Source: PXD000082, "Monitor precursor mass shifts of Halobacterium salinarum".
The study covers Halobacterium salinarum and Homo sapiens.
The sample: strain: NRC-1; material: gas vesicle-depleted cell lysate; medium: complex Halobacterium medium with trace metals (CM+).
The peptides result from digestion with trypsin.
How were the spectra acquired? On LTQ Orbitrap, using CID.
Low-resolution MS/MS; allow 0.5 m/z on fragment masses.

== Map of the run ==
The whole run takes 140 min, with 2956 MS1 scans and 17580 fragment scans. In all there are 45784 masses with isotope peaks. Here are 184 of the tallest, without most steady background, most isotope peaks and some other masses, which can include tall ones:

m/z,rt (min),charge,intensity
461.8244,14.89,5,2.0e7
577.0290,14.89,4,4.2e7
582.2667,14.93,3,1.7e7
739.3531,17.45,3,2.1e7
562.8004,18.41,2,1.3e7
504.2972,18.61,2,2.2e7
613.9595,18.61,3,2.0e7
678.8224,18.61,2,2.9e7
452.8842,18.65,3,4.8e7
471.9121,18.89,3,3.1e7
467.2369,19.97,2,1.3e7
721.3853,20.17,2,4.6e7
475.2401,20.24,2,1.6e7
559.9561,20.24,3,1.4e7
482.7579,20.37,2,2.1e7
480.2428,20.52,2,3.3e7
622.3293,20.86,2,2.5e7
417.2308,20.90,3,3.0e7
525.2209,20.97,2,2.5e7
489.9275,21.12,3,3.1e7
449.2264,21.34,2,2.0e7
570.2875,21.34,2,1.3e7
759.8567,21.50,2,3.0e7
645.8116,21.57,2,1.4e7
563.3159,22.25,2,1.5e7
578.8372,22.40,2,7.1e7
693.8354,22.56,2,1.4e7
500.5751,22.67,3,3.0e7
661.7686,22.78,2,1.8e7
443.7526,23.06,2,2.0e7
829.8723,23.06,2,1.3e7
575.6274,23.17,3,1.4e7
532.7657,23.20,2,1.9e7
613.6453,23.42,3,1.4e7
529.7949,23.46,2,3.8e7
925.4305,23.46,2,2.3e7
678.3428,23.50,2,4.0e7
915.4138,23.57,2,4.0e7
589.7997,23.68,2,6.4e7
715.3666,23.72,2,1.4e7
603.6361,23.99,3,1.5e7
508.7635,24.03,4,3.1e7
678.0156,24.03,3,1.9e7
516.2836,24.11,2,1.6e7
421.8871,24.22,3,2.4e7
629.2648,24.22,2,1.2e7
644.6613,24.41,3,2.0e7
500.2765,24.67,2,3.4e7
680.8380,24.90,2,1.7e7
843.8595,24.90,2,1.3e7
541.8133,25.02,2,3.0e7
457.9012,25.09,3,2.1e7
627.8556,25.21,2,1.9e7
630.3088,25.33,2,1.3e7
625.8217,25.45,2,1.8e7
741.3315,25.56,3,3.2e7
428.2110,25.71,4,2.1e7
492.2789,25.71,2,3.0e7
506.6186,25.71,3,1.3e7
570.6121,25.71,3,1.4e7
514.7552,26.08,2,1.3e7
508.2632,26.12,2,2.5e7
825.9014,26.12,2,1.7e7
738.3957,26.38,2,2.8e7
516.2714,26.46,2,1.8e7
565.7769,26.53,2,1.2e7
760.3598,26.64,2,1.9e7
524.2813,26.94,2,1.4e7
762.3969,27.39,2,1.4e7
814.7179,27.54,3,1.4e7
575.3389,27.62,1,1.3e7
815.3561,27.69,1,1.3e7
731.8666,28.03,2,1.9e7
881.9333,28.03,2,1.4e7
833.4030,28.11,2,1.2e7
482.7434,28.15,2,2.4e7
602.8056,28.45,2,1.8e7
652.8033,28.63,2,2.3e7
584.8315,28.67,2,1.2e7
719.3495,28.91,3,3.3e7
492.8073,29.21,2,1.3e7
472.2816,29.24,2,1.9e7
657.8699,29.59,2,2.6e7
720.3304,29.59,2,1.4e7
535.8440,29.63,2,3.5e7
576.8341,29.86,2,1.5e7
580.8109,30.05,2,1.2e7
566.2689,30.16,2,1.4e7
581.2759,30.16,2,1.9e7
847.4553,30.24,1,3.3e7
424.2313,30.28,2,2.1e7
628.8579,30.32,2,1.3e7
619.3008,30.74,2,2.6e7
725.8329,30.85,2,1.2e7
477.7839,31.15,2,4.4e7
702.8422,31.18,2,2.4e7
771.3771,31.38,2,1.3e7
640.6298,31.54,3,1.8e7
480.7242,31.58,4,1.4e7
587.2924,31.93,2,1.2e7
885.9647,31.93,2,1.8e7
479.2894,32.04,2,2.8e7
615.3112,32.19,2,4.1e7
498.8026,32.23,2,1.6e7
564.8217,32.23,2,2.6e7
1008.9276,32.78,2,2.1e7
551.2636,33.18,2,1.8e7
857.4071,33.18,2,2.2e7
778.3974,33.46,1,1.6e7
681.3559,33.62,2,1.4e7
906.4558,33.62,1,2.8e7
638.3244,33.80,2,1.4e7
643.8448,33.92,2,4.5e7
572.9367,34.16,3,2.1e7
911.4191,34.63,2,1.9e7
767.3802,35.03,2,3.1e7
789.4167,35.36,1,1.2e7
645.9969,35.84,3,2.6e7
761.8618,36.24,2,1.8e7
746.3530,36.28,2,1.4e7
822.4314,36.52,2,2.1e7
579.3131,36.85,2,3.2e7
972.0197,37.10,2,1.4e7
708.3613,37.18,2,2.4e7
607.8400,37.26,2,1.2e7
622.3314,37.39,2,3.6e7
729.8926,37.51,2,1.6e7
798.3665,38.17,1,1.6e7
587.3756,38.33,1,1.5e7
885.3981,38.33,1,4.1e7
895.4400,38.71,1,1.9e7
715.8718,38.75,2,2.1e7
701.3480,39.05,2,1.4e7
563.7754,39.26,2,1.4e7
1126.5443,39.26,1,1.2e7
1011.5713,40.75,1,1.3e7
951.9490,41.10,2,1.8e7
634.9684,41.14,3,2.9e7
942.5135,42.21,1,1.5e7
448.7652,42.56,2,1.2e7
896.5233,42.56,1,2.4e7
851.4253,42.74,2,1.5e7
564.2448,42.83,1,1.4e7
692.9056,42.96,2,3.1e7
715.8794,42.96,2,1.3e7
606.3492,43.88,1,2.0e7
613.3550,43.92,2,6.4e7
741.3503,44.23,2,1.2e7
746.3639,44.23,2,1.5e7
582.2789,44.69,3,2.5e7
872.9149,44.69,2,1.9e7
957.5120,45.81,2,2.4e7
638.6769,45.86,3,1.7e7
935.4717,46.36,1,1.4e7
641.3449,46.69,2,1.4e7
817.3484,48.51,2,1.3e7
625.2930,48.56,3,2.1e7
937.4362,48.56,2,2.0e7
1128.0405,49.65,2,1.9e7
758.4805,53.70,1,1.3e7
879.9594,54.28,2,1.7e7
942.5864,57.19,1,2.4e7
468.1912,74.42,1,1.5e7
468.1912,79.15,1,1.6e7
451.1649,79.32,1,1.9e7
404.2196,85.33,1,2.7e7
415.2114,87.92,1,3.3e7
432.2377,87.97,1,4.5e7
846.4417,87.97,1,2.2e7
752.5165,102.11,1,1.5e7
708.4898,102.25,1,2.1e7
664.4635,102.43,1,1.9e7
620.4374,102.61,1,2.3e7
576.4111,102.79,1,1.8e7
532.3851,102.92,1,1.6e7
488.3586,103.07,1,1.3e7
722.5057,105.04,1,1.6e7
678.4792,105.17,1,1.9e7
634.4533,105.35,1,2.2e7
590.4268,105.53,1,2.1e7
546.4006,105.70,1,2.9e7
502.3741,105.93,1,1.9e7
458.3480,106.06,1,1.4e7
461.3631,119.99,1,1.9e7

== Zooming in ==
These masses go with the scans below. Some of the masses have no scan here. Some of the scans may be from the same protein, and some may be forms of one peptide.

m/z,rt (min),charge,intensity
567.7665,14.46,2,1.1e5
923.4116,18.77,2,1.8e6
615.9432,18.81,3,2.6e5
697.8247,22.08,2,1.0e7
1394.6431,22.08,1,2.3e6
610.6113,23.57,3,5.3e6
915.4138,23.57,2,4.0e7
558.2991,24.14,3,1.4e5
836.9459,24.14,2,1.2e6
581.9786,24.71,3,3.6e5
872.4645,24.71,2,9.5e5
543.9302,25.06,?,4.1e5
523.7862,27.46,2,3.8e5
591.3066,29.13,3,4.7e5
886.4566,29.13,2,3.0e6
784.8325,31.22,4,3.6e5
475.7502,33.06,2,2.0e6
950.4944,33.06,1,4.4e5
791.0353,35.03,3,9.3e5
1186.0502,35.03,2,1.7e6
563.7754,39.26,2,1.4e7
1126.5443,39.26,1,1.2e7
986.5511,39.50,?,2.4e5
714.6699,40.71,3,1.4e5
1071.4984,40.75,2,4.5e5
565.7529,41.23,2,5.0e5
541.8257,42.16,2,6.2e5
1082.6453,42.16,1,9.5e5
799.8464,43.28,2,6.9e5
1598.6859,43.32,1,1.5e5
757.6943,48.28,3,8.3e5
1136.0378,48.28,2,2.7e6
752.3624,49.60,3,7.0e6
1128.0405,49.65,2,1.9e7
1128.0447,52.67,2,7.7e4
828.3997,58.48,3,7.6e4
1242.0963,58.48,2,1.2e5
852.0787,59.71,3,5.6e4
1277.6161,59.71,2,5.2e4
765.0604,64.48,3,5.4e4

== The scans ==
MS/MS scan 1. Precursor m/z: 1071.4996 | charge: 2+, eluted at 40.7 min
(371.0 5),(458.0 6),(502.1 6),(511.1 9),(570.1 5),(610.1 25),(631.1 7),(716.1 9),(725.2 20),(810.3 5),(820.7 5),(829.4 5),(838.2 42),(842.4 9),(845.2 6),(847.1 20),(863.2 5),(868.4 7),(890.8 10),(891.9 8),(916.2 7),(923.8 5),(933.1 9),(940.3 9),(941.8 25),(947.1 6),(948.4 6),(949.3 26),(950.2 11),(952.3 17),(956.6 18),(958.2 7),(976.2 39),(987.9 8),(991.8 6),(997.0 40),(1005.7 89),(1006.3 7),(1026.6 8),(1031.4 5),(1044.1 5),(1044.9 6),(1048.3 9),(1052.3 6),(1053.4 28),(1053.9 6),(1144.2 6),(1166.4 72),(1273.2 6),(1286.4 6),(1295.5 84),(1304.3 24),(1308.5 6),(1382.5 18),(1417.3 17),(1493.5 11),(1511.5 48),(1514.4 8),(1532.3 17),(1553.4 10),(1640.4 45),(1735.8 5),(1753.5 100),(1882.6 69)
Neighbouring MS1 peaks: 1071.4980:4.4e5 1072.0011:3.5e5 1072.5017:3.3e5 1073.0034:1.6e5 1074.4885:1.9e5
Fragment ions: {"y4": 502.1, "y5": 631.1, "y7": 847.1, "y8": 976.2, "y11": 1304.3, "y12": 1417.3, "y13": 1532.3, "b4": 511.1, "b5": 610.1, "b6": 725.2, "b7": 838.2, "b8": 952.3, "b10": 1166.4, "b11": 1295.5, "b12": 1382.5, "b13": 1511.5, "b14": 1640.4, "b14++": 820.7, "b15": 1753.5, "b16": 1882.6, "y3-H2O": 371.0, "y8-H2O": 958.2, "y11-H2O": 1286.4, "y13-H2O": 1514.4, "b13-H2O": 1493.5, "a7": 810.3, "b16++ or y16++": 941.8, "y17-H2O++ or b17-H2O++": 997.0, "y17++ or b17++": 1005.7}
Best match: MEHLVDINDVESEEIEQL (prob. 0.99)
Protein: Ornithine carbamoyltransferase, catabolic (arcB, Q48296)

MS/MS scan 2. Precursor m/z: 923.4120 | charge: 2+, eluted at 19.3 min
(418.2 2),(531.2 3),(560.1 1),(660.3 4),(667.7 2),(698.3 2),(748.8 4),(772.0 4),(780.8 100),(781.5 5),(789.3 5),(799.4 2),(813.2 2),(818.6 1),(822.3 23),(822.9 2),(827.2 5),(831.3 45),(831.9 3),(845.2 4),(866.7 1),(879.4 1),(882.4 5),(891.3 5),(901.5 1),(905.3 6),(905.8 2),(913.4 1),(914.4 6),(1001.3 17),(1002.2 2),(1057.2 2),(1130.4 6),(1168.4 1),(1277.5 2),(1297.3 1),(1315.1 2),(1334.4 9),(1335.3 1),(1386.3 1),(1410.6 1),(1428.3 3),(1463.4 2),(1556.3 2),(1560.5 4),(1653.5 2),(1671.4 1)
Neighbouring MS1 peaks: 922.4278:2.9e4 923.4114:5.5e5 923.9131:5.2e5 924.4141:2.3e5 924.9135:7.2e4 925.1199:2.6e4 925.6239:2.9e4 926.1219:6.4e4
Fragment ions: {"y3": 418.2, "y4": 531.2, "y5": 660.3, "y6": 789.3, "y8": 1001.3, "y9": 1130.4, "y10": 1277.5, "y11": 1334.4, "y13": 1560.5, "y13++": 780.8, "y14++": 831.3, "b8": 845.2, "b10": 1057.2, "b13": 1428.3, "y14-H2O++": 822.3, "b8-H2O": 827.2, "b11-H2O": 1168.4, "y8 isotope": 1002.2, "y11 isotope": 1335.3}
Best match: IATPEGM(+15.99)EPDEEIQDR (prob. 0.99)
Protein: Ornithine carbamoyltransferase, catabolic (arcB, Q48296)

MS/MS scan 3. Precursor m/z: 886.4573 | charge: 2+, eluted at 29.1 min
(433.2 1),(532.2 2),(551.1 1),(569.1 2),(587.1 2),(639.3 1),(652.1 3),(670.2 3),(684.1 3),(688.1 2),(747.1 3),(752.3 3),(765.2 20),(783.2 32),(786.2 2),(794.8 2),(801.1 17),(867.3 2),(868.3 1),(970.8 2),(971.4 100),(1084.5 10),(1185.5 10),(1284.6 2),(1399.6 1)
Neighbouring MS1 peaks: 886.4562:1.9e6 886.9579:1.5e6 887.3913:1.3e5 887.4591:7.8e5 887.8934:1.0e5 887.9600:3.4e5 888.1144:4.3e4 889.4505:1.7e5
Fragment ions: {"y4": 532.2, "y8": 971.4, "y9": 1084.5, "y10": 1185.5, "b7": 688.1, "b8": 801.1, "b6-H2O": 569.1, "b7-H2O": 670.2, "b8-H2O": 783.2}
Best match: TVTADVTIPQDVVEER (prob. 0.99)
Protein: 3-hydroxy-3-methylglutaryl-coenzyme A reductase (hmgA, B0R6J9)

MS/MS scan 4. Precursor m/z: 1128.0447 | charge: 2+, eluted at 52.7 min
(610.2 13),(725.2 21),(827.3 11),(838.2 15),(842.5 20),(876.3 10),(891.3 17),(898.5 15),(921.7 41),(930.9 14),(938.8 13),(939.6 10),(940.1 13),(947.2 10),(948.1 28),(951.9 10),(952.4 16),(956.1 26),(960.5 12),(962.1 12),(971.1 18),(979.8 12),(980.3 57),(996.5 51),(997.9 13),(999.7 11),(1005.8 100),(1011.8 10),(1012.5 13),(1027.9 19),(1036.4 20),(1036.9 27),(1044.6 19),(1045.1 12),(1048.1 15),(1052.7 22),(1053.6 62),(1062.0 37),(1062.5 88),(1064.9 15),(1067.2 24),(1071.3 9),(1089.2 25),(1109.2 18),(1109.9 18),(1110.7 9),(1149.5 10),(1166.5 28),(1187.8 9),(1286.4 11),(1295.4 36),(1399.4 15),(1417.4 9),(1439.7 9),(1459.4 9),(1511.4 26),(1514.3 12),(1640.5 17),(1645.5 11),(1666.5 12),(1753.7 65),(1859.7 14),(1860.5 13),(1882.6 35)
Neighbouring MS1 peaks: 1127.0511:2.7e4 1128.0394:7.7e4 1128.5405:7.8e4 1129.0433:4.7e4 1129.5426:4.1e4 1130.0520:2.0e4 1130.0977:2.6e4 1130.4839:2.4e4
Against scan 1, this peptide measures about 113.09 Da heavier. The peaks in common include that scan's b7, b8, b10, b11, b13, b14, b15 and b16. Shifted by that mass: that scan's y7 to 960.5 (y8 here), y8 to 1089.2 (y9 here), y11 to 1417.4 (y12 here), y13 to 1645.5 (y14 here).
Fragment ions: {"y8": 960.5, "y9": 1089.2, "y12": 1417.4, "y14": 1645.5, "y17++": 997.9, "b5": 610.2, "b6": 725.2, "b7": 838.2, "b8": 952.4, "b9": 1067.2, "b10": 1166.5, "b11": 1295.4, "b13": 1511.4, "b14": 1640.5, "b15": 1753.7, "b16": 1882.6, "b17++": 1005.8, "y9-H2O": 1071.3, "y11-NH3": 1286.4, "y12-H2O": 1399.4, "y18-H2O++ or b18-H2O++": 1053.6, "y18++ or b18++": 1062.5}
Best match: MEHLVDINDVESEEIEQLL (prob. 0.99)
Protein: Ornithine carbamoyltransferase, catabolic (arcB, Q48296)

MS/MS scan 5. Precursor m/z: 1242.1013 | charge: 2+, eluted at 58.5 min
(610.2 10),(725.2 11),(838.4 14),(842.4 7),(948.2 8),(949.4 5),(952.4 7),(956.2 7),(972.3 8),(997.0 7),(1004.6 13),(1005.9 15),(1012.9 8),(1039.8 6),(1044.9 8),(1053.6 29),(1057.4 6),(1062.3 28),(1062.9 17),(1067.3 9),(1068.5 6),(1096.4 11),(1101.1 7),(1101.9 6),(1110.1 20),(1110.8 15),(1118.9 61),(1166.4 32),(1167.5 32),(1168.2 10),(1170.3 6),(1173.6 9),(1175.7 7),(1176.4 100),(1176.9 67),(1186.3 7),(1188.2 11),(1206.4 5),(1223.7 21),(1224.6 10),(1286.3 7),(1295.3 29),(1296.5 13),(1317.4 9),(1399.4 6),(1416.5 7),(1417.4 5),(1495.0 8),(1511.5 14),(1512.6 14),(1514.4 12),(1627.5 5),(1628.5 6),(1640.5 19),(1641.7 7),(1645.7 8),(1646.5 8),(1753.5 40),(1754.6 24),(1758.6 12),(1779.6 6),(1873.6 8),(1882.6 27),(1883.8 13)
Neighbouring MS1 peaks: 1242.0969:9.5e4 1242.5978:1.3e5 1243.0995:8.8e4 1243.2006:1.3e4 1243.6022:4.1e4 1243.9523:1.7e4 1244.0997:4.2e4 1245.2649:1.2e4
Relative to scan 4, the neutral mass is about 228.11 Da heavier. The peaks in common include scan 4's b9, b10, b11, b13, b14, b15, b16 and b17++. Shifted by that mass: scan 4's y8 to 1188.2 (y10 here), y9 to 1317.4 (y11 here), y12 to 1645.7 (y14 here), y14 to 1873.6 (y16 here).
Fragment ions: {"y8": 972.3, "y9": 1101.1, "y10": 1188.2, "y11": 1317.4, "y12": 1416.5, "y14": 1645.7, "y15": 1758.6, "y16": 1873.6, "b5": 610.2, "b6": 725.2, "b7": 838.4, "b8": 952.4, "b9": 1067.3, "b10": 1166.4, "b11": 1295.3, "b13": 1511.5, "b14": 1640.5, "b15": 1753.5, "b16": 1882.6, "b17++": 1005.9, "b18++": 1062.3, "b19++": 1118.9, "y10-H2O": 1170.3, "y12-NH3": 1399.4, "y13-NH3": 1514.4, "y14-H2O": 1627.5, "y14-NH3": 1628.5, "y20-H2O++ or b20-H2O++": 1167.5, "y20++ or b20++": 1176.4, "b9 isotope": 1068.5, "b11 isotope": 1296.5, "y12 isotope": 1417.4, "b13 isotope": 1512.6, "b14 isotope": 1641.7, "y14 isotope": 1646.5, "b15 isotope": 1754.6}
Best match: MEHLVDINDVESEEIEQLLDL (prob. 0.99)
Protein: Ornithine carbamoyltransferase, catabolic (arcB, Q48296)

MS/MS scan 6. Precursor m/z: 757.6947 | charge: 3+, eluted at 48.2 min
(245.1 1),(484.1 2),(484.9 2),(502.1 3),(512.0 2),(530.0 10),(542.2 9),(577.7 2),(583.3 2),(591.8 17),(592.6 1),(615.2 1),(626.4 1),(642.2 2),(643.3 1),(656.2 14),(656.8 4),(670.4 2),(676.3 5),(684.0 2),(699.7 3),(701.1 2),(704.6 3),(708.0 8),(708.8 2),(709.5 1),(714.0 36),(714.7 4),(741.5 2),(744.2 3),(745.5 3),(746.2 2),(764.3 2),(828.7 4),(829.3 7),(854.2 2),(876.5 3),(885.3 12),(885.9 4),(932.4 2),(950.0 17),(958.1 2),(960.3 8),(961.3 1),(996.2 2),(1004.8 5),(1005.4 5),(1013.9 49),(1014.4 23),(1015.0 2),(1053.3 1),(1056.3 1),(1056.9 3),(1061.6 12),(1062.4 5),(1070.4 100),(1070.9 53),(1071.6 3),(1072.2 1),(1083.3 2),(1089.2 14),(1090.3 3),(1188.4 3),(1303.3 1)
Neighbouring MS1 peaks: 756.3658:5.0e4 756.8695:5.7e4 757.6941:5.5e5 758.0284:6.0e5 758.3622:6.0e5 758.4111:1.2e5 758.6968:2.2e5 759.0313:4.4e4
Fragment ions: {"y4": 502.1, "b8++": 484.9, "b9": 1083.3, "b9++": 542.2, "b10++": 591.8, "b11++": 656.2, "b12++": 699.7, "b14++": 828.7, "b15++": 885.3, "b16++": 950.0, "b17++": 1013.9, "b18++": 1070.4, "b15-H2O++": 876.5, "b18-H2O++": 1061.6}
Best match: M(+15.99)EHLVDINDVESEEIEQLL (prob. 0.99)
Protein: Ornithine carbamoyltransferase, catabolic (arcB, Q48296)

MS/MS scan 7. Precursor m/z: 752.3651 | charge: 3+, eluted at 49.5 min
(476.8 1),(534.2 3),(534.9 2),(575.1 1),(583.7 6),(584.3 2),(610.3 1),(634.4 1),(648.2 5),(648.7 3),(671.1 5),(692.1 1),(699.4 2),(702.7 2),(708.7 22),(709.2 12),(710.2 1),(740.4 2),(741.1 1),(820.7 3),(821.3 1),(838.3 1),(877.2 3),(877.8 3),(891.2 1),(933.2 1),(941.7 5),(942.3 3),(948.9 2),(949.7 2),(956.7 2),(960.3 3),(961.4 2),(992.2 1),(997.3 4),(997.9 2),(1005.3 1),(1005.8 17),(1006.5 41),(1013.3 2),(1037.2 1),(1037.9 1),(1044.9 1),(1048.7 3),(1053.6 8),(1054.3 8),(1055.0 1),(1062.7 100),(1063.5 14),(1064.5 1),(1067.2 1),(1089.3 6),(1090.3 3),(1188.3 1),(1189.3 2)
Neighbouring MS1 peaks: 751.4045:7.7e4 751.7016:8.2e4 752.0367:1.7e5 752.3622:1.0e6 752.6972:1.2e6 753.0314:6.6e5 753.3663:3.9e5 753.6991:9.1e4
Compared with scan 6, the neutral mass is about 15.99 Da lighter. Moved by the same mass, divided by the ion's charge: scan 6's b9++ to 534.2, b10++ to 583.7, b17++ to 1005.8.
Fragment ions: {"y8": 960.3, "b9++": 534.2, "b10++": 583.7, "b17++": 1005.8, "y18++ or b18++": 1062.7, "y8 isotope": 961.4}
Best match: MEHLVDINDVESEEIEQLL (prob. 0.99)
Protein: Ornithine carbamoyltransferase, catabolic (arcB, Q48296)

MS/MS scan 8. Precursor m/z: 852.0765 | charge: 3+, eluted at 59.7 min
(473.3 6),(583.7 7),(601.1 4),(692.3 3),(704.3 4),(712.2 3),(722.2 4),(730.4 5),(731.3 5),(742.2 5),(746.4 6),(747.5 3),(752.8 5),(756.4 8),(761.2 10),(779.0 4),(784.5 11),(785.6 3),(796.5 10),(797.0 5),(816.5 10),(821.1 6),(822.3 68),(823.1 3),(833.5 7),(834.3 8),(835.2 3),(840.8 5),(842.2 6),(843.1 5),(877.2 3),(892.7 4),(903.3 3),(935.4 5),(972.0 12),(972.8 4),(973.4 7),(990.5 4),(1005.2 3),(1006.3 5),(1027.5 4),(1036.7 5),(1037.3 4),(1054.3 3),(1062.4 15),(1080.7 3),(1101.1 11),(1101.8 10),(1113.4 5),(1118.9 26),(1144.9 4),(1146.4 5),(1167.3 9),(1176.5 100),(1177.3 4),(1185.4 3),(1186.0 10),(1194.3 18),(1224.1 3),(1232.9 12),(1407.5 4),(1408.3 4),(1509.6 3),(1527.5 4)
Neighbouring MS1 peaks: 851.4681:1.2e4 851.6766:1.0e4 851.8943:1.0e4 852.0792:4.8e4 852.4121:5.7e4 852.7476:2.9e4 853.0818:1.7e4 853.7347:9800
Fragment ions: {"b13++": 756.4, "b18++": 1062.4, "b19++": 1118.9, "b20++": 1176.5, "b21++": 1232.9, "y7-NH3": 784.5, "y7-NH3 isotope": 785.6}
Best match: MEHLVDINDVESEEIEQLLDLA (prob. 0.90)
Protein: Ornithine carbamoyltransferase, catabolic (arcB, Q48296)

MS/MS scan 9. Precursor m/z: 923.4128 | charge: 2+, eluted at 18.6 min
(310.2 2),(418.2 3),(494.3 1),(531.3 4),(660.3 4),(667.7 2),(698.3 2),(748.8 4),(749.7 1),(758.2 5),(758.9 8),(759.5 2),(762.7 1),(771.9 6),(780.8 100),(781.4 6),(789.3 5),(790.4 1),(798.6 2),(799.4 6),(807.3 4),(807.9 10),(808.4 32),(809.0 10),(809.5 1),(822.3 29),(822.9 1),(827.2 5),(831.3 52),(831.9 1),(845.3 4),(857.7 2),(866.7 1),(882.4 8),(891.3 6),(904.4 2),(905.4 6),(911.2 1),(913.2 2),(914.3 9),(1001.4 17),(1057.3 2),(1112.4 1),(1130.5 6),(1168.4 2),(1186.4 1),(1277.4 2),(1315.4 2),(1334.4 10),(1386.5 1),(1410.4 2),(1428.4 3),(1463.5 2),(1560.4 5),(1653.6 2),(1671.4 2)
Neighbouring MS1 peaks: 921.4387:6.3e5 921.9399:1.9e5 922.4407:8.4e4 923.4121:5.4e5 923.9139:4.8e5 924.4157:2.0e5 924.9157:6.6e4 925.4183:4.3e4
Same precursor as scan 2. Shared peaks include that scan's y5, y6, y8, y9, y10, y11, y13++ and y14++.
Fragment ions: {"y3": 418.2, "y4": 531.3, "y5": 660.3, "y6": 789.3, "y7": 904.4, "y8": 1001.4, "y9": 1130.5, "y10": 1277.4, "y11": 1334.4, "y13++": 780.8, "y14++": 831.3, "b8": 845.3, "b10": 1057.3, "y9-H2O": 1112.4, "y13-H2O++": 771.9, "y14-H2O++": 822.3, "b5-H2O": 494.3, "b7-H2O": 698.3, "b8-H2O": 827.2, "parent-H2O++": 914.3, "y6 isotope": 790.4}
Best match: IATPEGM(+15.99)EPDEEIQDR (prob. 0.99)
Protein: Ornithine carbamoyltransferase, catabolic (arcB, Q48296)

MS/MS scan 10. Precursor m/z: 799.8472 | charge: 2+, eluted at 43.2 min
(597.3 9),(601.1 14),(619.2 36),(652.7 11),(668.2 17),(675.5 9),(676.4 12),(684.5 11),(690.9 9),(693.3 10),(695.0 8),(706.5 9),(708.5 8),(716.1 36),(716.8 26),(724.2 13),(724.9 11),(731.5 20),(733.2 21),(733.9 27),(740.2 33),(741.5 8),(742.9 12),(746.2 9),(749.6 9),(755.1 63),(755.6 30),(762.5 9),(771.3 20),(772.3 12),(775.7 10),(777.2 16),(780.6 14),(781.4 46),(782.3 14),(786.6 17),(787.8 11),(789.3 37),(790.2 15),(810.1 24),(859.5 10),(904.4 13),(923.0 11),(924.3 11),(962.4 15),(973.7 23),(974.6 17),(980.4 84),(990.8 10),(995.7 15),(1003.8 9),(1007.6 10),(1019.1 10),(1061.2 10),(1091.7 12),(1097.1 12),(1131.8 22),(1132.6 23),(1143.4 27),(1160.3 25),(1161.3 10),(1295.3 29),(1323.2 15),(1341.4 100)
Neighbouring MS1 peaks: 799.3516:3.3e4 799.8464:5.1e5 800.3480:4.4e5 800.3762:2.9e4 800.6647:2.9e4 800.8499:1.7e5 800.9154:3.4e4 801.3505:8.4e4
Fragment ions: {"y6": 695.0, "y7": 810.1, "y9": 980.4, "y10": 1143.4, "y12": 1341.4, "b6": 619.2, "b7": 676.4, "b8": 789.3, "b9": 904.4, "b12": 1295.3, "b6-H2O": 601.1, "b8-H2O": 771.3, "b8-H2O isotope": 772.3, "b8 isotope": 790.2}
Best match: GAEPTYGLDDFEDGL (prob. 0.99)
Protein: Small ribosomal subunit protein uS2 (rps2, P57713)

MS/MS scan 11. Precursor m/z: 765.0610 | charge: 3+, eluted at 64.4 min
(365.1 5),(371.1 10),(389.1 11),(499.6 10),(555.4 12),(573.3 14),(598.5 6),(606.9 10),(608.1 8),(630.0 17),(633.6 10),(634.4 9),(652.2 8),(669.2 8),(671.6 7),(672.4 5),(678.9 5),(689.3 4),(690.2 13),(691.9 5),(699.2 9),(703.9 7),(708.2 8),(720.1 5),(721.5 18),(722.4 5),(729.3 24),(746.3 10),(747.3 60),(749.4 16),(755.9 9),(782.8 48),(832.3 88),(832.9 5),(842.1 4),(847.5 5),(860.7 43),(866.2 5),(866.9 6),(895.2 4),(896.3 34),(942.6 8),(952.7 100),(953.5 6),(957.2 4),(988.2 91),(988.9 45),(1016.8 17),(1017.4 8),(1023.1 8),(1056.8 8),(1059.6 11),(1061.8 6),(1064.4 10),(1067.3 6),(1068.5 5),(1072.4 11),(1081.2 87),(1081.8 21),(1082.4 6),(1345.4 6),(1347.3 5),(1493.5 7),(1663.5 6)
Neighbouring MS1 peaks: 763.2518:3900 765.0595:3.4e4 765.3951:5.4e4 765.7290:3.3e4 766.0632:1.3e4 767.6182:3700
Fragment ions: {"y4": 389.1, "y6": 573.3, "y8": 729.3, "b13": 1067.3, "b17": 1493.5, "b17++": 747.3, "b18++": 782.8, "b19++": 832.3, "b20++": 860.7, "b21++": 896.3, "b22++": 952.7, "b23++": 988.2, "b24++": 1016.8, "b25++": 1081.2, "y4-H2O": 371.1, "b11-NH3": 866.2, "b25-H2O++": 1072.4, "a9": 669.2}
Best match: GGGDPAGANADALAEIIAVGALAGEI (prob. 0.60); or something unlisted (prob. 0.40)
Protein: 3-hydroxy-3-methylglutaryl-coenzyme A reductase (hmgA, B0R6J9), if the peptide is right

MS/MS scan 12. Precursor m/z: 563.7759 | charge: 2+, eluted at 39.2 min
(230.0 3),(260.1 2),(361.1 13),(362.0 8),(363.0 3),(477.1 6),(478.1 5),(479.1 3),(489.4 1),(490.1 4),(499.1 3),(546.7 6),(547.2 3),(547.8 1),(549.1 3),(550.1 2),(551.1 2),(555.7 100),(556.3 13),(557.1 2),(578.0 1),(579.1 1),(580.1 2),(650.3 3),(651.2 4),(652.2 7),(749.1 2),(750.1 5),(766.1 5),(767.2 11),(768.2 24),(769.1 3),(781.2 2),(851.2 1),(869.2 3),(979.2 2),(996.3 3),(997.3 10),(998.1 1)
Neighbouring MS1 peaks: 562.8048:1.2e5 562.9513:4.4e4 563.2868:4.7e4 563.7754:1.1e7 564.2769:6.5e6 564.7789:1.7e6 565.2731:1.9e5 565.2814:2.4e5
Fragment ions: {"y2": 260.1, "y3": 361.1, "y5": 549.1, "y6": 650.3, "b4": 477.1, "b7": 766.1, "y9-NH3": 996.3, "parent-NH3++": 555.7}
Best match: LSFETGMTQL (prob. 0.50); or something unlisted (prob. 0.50)
Protein: Ornithine carbamoyltransferase, catabolic (arcB, Q48296), if the peptide is right

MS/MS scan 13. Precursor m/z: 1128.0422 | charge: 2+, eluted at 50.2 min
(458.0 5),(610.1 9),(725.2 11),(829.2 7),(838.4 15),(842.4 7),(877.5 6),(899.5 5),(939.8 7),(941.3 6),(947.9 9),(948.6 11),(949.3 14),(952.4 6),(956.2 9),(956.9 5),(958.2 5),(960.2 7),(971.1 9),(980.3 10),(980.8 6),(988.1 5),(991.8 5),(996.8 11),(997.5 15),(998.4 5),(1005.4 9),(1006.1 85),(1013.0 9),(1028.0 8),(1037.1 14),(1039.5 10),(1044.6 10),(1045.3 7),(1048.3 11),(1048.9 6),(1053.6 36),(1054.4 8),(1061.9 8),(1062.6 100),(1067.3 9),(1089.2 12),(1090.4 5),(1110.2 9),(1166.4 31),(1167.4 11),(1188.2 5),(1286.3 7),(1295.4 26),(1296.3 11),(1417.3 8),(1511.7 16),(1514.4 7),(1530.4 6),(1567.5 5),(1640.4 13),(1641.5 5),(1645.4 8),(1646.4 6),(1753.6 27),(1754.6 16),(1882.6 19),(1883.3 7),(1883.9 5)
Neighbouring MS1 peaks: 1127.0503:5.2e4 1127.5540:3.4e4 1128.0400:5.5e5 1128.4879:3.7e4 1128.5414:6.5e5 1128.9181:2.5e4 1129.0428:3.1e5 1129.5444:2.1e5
The same precursor as scan 4, but 2 min earlier. The peaks in common include scan 4's b14, b15, b16, b17++, y8, y9, y12 and y14.
Fragment ions: {"y8": 960.2, "y9": 1089.2, "y12": 1417.3, "y13": 1530.4, "y14": 1645.4, "b5": 610.1, "b6": 725.2, "b7": 838.4, "b8": 952.4, "b9": 1067.3, "b10": 1166.4, "b11": 1295.4, "b13": 1511.7, "b14": 1640.4, "b15": 1753.6, "b16": 1882.6, "b17++": 1006.1, "y11-NH3": 1286.3, "y18-H2O++ or b18-H2O++": 1053.6, "y18++ or b18++": 1062.6, "y9 isotope": 1090.4, "b10 isotope": 1167.4, "b11 isotope": 1296.3, "b14 isotope": 1641.5, "y14 isotope": 1646.4, "b15 isotope": 1754.6}
Best match: MEHLVDINDVESEEIEQLL (prob. 0.99)
Protein: Ornithine carbamoyltransferase, catabolic (arcB, Q48296)

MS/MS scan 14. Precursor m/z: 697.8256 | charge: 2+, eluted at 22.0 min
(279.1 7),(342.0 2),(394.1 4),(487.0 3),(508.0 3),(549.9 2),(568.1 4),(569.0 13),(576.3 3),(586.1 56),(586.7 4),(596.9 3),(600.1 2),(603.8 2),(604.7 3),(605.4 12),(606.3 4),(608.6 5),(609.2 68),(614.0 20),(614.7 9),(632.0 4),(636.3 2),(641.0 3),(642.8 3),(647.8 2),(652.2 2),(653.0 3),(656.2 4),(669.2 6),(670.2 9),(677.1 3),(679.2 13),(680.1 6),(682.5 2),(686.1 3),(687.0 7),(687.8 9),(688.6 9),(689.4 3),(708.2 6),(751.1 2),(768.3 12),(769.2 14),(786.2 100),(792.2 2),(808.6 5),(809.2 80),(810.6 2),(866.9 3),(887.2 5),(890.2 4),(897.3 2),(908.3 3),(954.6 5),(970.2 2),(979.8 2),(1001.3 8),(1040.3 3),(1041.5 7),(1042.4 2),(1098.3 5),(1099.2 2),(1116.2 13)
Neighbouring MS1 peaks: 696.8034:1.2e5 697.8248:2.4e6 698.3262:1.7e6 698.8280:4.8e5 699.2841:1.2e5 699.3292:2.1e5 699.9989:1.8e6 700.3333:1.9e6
Fragment ions: {"y2": 279.1, "y3": 394.1, "y4": 508.0, "y5": 609.2, "y6": 708.2, "y7": 809.2, "y8": 908.3, "b5": 487.0, "b6": 586.1, "b8": 786.2, "b9": 887.2, "b10": 1001.3, "b11": 1116.2, "y7-NH3": 792.2, "y8-H2O": 890.2, "b6-H2O": 568.1, "b6-NH3": 569.0, "b7-H2O": 669.2, "b7-NH3": 670.2, "b8-H2O": 768.3, "b8-NH3": 769.2, "b11-H2O": 1098.3, "parent-H2O++": 688.6}
Best match: VSDANVTVTNDPY (prob. 0.99)
Protein: Ornithine carbamoyltransferase, catabolic (arcB, Q48296)

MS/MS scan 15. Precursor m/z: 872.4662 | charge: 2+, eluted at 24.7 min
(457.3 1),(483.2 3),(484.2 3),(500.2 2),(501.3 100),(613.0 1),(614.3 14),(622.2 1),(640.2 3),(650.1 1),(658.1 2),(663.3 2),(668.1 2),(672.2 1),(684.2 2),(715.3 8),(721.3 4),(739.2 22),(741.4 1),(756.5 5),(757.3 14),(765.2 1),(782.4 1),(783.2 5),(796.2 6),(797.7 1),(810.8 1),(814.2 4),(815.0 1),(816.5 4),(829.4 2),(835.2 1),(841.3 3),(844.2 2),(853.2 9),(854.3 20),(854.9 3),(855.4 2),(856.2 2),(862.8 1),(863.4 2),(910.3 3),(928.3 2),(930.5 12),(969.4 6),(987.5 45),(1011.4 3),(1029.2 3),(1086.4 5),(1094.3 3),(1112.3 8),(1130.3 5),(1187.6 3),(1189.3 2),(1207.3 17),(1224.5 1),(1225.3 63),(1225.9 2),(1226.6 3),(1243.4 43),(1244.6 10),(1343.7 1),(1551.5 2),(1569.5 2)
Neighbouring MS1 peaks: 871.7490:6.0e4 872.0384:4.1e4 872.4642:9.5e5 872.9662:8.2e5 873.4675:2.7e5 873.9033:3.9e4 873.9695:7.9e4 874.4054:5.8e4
Fragment ions: {"y4": 501.3, "y5": 614.3, "y6": 715.3, "y7": 816.5, "y9": 930.5, "y10": 987.5, "y11": 1086.4, "y12": 1187.6, "b5": 500.2, "b8": 757.3, "b9": 814.2, "b11": 928.3, "b13": 1130.3, "b14": 1243.4, "y8-NH3": 856.2, "y10-H2O": 969.4, "b7-H2O": 640.2, "b8-H2O": 739.2, "b9-H2O": 796.2, "b10-H2O": 853.2, "b10-NH3": 854.3, "b11-H2O": 910.3, "b12-H2O": 1011.4, "b9 isotope": 815.0}
Best match: ASLEVGTVGGGTTLPTQR (prob. 0.99)
Protein: 3-hydroxy-3-methylglutaryl-coenzyme A reductase (hmgA, B0R6J9)

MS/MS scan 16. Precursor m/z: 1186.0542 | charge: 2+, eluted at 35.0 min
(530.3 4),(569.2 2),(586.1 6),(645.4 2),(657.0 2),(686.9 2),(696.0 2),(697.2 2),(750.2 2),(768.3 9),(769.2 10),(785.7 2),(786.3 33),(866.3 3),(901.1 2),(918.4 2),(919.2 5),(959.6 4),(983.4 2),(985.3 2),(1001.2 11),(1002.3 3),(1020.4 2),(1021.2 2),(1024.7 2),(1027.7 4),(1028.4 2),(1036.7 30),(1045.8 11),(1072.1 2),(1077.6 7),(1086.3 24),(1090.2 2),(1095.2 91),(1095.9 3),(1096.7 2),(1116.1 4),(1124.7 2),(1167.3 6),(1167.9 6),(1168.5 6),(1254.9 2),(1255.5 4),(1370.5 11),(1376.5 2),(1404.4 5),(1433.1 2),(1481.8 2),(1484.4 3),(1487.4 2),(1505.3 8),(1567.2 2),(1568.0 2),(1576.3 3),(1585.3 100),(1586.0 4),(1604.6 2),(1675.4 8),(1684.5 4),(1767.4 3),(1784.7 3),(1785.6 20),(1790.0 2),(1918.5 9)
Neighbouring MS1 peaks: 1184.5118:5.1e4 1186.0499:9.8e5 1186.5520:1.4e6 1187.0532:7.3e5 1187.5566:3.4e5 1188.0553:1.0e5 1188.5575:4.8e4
Compared with scan 14, this peptide measures about 976.46 Da heavier. The peaks in common include scan 14's b6, b8, b10 and b11. Moved by the same mass: that scan's y2 to 1255.5 (y12 here), y3 to 1370.5 (y13 here), y4 to 1484.4 (y14 here), y5 to 1585.3 (y15 here), y6 to 1684.5 (y16 here).
Fragment ions: {"y9": 866.3, "y12": 1255.5, "y13": 1370.5, "y14": 1484.4, "y15": 1585.3, "y16": 1684.5, "y17": 1785.6, "b6": 586.1, "b8": 786.3, "b10": 1001.2, "b11": 1116.1, "b13": 1376.5, "b14": 1505.3, "b15": 1576.3, "b16": 1675.4, "b19": 1918.5, "b8-H2O": 768.3, "b8-NH3": 769.2, "b10 isotope": 1002.3}
Best match: VSDANVTVTNDPYEAVDGATAVY (prob. 0.99)
Protein: Ornithine carbamoyltransferase, catabolic (arcB, Q48296)

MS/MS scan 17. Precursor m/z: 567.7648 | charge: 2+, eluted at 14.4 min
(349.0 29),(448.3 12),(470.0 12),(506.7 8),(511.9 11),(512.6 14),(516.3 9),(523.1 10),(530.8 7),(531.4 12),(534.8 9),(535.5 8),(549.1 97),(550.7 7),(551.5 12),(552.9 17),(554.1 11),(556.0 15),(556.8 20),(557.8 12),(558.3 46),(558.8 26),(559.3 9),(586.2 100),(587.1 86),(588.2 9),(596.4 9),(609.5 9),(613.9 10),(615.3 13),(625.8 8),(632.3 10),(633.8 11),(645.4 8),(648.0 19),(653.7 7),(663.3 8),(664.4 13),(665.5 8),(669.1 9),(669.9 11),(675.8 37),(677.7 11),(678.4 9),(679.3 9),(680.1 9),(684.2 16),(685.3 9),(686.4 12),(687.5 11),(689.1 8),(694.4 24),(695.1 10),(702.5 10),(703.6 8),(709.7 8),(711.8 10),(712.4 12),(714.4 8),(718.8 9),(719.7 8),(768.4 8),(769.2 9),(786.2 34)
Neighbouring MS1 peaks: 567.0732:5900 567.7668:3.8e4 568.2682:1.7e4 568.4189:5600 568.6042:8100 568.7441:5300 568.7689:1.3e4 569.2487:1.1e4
Fragment ions: nothing assigned
Best match: unknown

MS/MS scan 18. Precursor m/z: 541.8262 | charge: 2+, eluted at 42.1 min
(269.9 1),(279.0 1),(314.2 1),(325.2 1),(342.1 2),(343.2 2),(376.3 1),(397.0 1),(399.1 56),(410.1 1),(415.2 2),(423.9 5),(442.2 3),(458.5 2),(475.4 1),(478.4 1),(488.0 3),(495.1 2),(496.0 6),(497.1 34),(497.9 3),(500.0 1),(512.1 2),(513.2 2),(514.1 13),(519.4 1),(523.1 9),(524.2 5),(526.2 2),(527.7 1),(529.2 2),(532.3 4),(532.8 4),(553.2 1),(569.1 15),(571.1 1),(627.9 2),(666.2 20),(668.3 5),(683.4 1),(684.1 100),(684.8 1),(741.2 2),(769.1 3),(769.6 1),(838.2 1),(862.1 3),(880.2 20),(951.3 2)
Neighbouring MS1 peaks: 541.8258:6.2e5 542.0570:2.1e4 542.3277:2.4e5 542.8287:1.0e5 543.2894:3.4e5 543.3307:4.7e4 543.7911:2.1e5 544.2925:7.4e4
Fragment ions: {"y4": 399.1, "y6": 569.1, "y7": 668.3, "b4": 415.2, "b5": 514.1, "b7": 684.1, "b9": 880.2, "b5-H2O": 496.0, "b7-H2O": 666.2, "parent-H2O++": 532.8}
Best match: EAITVGIPVIA (prob. 0.99)
Protein: Small ribosomal subunit protein uS2 (rps2, P57713)

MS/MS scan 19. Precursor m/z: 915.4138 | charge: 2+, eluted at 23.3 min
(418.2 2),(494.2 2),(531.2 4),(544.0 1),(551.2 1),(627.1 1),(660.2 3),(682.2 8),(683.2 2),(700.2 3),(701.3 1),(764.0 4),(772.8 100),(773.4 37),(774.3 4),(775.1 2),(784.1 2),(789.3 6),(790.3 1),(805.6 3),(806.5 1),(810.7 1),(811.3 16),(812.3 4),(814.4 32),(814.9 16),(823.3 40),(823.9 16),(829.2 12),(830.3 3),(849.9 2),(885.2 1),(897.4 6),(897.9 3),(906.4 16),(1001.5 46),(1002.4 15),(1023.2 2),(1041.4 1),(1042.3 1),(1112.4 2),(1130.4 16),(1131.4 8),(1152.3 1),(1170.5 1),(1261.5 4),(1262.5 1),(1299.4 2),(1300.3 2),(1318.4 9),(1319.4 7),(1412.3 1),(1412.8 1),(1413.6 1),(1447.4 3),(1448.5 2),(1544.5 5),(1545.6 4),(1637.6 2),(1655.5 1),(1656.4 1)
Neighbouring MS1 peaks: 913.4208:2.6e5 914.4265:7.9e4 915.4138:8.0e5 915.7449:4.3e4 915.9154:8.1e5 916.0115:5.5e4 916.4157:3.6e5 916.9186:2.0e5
Relative to scan 2, the neutral mass is about 16.00 Da lighter. Recurring here: that scan's y4, y5, y6, y8 and y9. Shifted by that mass: that scan's b8 to 829.2, b10 to 1041.4, y10 to 1261.5, y11 to 1318.4, y13 to 1544.5.
Fragment ions: {"y4": 531.2, "y5": 660.2, "y6": 789.3, "y8": 1001.5, "y9": 1130.4, "y10": 1261.5, "y11": 1318.4, "y12": 1447.4, "y13": 1544.5, "y13++": 772.8, "y14++": 823.3, "b7": 700.2, "b8": 829.2, "b10": 1041.4, "b12": 1299.4, "y14-H2O++": 814.4, "b7-H2O": 682.2, "b8-H2O": 811.3, "parent-H2O++": 906.4, "b7-H2O isotope": 683.2, "b7 isotope": 701.3, "y6 isotope": 790.3, "b8-H2O isotope": 812.3, "b8 isotope": 830.3, "y8 isotope": 1002.4, "y9 isotope": 1131.4, "y10 isotope": 1262.5, "b12 isotope": 1300.3, "y11 isotope": 1319.4, "y12 isotope": 1448.5, "y13 isotope": 1545.6}
Best match: IATPEGMEPDEEIQDR (prob. 0.99)
Protein: Ornithine carbamoyltransferase, catabolic (arcB, Q48296)

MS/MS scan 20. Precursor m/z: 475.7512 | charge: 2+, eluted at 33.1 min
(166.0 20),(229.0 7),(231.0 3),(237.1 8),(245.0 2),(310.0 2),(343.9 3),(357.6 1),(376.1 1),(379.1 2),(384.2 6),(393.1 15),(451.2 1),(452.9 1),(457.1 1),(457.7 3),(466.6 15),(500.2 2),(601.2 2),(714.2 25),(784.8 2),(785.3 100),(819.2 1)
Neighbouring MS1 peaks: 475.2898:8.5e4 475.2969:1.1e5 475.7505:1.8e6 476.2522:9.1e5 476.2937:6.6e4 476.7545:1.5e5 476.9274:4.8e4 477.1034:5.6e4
Fragment ions: {"y1": 166.0, "y2": 237.1, "b4": 500.2, "b5": 601.2, "b6": 714.2, "b7": 785.3, "b7++": 393.1, "b7-H2O++": 384.2, "parent-H2O++": 466.6}
Best match: DRLDTLAF (prob. 0.98)
Protein: Ornithine carbamoyltransferase, catabolic (arcB, Q48296)

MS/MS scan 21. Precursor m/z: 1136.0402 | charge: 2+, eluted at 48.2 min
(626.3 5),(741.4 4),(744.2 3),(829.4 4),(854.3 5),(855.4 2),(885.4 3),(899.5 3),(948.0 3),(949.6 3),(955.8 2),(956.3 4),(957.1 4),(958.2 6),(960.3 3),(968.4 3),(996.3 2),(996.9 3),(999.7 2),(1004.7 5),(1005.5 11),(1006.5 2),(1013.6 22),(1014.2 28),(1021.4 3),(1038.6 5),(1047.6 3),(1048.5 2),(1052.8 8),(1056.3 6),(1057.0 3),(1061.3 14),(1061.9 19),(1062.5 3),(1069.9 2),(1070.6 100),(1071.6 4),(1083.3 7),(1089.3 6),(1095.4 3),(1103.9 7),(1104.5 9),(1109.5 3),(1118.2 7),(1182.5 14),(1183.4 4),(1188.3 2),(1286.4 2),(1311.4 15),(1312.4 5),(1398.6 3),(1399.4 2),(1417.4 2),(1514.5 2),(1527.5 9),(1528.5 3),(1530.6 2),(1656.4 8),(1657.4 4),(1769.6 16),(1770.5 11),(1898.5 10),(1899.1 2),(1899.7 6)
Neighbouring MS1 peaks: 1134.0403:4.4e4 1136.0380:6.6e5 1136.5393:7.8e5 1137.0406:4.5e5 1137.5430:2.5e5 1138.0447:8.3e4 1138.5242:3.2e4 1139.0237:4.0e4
The same neutral mass as scan 6, at another charge and at about the same time. Shared peaks include scan 6's b9, b17++ and b18++.
Fragment ions: {"y6": 744.2, "y8": 960.3, "y9": 1089.3, "y12": 1417.4, "y13": 1530.6, "y18++": 1062.5, "b5": 626.3, "b7": 854.3, "b8": 968.4, "b9": 1083.3, "b10": 1182.5, "b11": 1311.4, "b12": 1398.6, "b13": 1527.5, "b14": 1656.4, "b15": 1769.6, "b16": 1898.5, "b17++": 1014.2, "b18++": 1070.6, "y11-NH3": 1286.4, "b18-H2O++": 1061.3, "b10 isotope": 1183.4, "b11 isotope": 1312.4, "b13 isotope": 1528.5, "b14 isotope": 1657.4, "b15 isotope": 1770.5}
Best match: M(+15.99)EHLVDINDVESEEIEQLL (prob. 0.99)
Protein: Ornithine carbamoyltransferase, catabolic (arcB, Q48296)

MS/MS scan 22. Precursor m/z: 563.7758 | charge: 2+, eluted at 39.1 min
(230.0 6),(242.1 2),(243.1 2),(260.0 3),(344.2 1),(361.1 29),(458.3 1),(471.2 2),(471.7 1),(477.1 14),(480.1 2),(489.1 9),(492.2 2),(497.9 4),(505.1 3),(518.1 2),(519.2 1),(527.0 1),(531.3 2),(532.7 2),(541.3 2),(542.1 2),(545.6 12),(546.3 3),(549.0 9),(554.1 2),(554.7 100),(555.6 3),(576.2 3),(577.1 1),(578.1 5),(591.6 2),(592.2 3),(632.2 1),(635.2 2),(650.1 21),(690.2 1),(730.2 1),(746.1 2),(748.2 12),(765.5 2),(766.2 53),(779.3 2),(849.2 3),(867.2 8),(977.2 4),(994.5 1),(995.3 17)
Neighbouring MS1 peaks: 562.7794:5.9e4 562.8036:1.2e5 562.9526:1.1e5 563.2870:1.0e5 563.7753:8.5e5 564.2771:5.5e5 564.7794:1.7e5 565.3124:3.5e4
Fragment ions: {"y2": 260.0, "y3": 361.1, "y5": 549.0, "y6": 650.1, "b4": 477.1, "b5": 578.1, "b6": 635.2, "b7": 766.2, "b8": 867.2, "b9": 995.3, "b7-H2O": 748.2, "b8-H2O": 849.2, "b9-H2O": 977.2, "parent-H2O++": 554.7}
Best match: LSFETGMTQL (prob. 0.99)
Protein: Ornithine carbamoyltransferase, catabolic (arcB, Q48296)

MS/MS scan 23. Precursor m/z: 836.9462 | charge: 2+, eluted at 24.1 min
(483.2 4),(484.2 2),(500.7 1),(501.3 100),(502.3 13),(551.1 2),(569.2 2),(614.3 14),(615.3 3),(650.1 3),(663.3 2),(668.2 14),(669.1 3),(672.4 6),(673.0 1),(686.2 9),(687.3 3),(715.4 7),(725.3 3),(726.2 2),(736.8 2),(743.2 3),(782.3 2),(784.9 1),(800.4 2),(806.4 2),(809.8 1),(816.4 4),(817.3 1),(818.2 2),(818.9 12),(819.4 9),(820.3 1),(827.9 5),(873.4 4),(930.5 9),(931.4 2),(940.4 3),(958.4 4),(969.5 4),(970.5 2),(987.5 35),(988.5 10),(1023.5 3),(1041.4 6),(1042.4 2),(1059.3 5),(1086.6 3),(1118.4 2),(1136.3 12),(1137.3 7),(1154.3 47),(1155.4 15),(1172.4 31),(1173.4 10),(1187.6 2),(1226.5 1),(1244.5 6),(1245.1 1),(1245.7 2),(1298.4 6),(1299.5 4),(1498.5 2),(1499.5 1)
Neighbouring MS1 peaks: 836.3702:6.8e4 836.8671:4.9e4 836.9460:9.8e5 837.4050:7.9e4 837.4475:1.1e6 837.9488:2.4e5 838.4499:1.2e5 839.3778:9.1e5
Relative to scan 15, the neutral mass is about 71.04 Da lighter. Shared peaks include that scan's y4, y5, y6, y7, y9, y10, y11 and y12. Shifted by that mass: scan 15's b8 to 686.2 (b7 here), b9 to 743.2 (b8 here), b13 to 1059.3 (b12 here), b14 to 1172.4 (b13 here).
Fragment ions: {"y4": 501.3, "y5": 614.3, "y6": 715.4, "y7": 816.4, "y8": 873.4, "y9": 930.5, "y10": 987.5, "y11": 1086.6, "y12": 1187.6, "y13": 1244.5, "y14++": 672.4, "y15++": 736.8, "b7": 686.2, "b8": 743.2, "b9": 800.4, "b11": 958.4, "b12": 1059.3, "b13": 1172.4, "y4-H2O": 483.2, "y10-H2O": 969.5, "b6-H2O": 569.2, "b7-H2O": 668.2, "b8-H2O": 725.3, "b9-H2O": 782.3, "b11-H2O": 940.4, "b12-H2O": 1041.4, "parent-H2O++": 827.9, "y4 isotope": 502.3, "y5 isotope": 615.3, "b7-H2O isotope": 669.1, "b7 isotope": 687.3, "y7 isotope": 817.3, "y9 isotope": 931.4, "y10 isotope": 988.5, "b12-H2O isotope": 1042.4, "b13 isotope": 1173.4}
Best match: SLEVGTVGGGTTLPTQR (prob. 0.99)
Protein: 3-hydroxy-3-methylglutaryl-coenzyme A reductase (hmgA, B0R6J9)

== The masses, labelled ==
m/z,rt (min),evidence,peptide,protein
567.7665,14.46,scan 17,no label,-
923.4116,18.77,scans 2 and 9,IATPEGM(+15.99)EPDEEIQDR,arcB
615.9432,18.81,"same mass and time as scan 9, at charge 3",IATPEGM(+15.99)EPDEEIQDR,arcB
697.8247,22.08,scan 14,VSDANVTVTNDPY,arcB
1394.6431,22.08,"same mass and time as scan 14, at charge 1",VSDANVTVTNDPY,arcB
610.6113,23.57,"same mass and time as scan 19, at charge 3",IATPEGMEPDEEIQDR,arcB
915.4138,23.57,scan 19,IATPEGMEPDEEIQDR,arcB
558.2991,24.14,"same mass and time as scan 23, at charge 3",SLEVGTVGGGTTLPTQR,hmgA
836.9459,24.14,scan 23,SLEVGTVGGGTTLPTQR,hmgA
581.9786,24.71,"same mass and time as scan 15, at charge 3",ASLEVGTVGGGTTLPTQR,hmgA
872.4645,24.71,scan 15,ASLEVGTVGGGTTLPTQR,hmgA
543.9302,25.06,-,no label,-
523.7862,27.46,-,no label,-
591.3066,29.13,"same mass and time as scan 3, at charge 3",TVTADVTIPQDVVEER,hmgA
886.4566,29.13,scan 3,TVTADVTIPQDVVEER,hmgA
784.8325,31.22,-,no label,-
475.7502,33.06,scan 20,DRLDTLAF,arcB
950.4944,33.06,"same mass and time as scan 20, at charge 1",DRLDTLAF,arcB
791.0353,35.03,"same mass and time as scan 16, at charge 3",VSDANVTVTNDPYEAVDGATAVY,arcB
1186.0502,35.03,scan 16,VSDANVTVTNDPYEAVDGATAVY,arcB
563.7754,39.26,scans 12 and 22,LSFETGMTQL,arcB
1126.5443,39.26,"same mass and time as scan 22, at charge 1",LSFETGMTQL,arcB
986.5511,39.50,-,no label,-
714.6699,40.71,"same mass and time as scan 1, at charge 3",MEHLVDINDVESEEIEQL,arcB
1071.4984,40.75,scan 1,MEHLVDINDVESEEIEQL,arcB
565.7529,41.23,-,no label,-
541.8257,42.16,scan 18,EAITVGIPVIA,rps2
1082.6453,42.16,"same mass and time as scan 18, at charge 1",EAITVGIPVIA,rps2
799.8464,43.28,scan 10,GAEPTYGLDDFEDGL,rps2
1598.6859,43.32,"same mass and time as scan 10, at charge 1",GAEPTYGLDDFEDGL,rps2
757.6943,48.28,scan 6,M(+15.99)EHLVDINDVESEEIEQLL,arcB
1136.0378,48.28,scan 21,M(+15.99)EHLVDINDVESEEIEQLL,arcB
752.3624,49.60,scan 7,MEHLVDINDVESEEIEQLL,arcB
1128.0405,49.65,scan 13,MEHLVDINDVESEEIEQLL,arcB
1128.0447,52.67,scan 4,MEHLVDINDVESEEIEQLL,arcB
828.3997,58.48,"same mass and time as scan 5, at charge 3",MEHLVDINDVESEEIEQLLDL,arcB
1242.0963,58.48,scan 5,MEHLVDINDVESEEIEQLLDL,arcB
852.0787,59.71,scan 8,MEHLVDINDVESEEIEQLLDLA,arcB
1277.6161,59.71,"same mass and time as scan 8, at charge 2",MEHLVDINDVESEEIEQLLDLA,arcB
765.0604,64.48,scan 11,GGGDPAGANADALAEIIAVGALAGEI (uncertain),"hmgA, if the peptide is right"

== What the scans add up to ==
- Scans 1, 2, 4, 5, 6, 7, 8, 9, 13, 14, 16, 19, 20, 21 and 22: 9 peptides of Ornithine carbamoyltransferase, catabolic (arcB, Q48296). These scans cover residues 1-22, 54-63, 142-149 and 173-211 of its 295 residues. Scan 12 may belong here too.
- Scans 3, 15 and 23: 3 peptides of 3-hydroxy-3-methylglutaryl-coenzyme A reductase (hmgA, B0R6J9). These scans cover residues 244-259 and 333-350 of its 405 residues. Scan 11 may belong here too.
- Scans 10 and 18: 2 peptides of Small ribosomal subunit protein uS2 (rps2, P57713). These scans cover residues 184-194 and 235-249 of its 249 residues.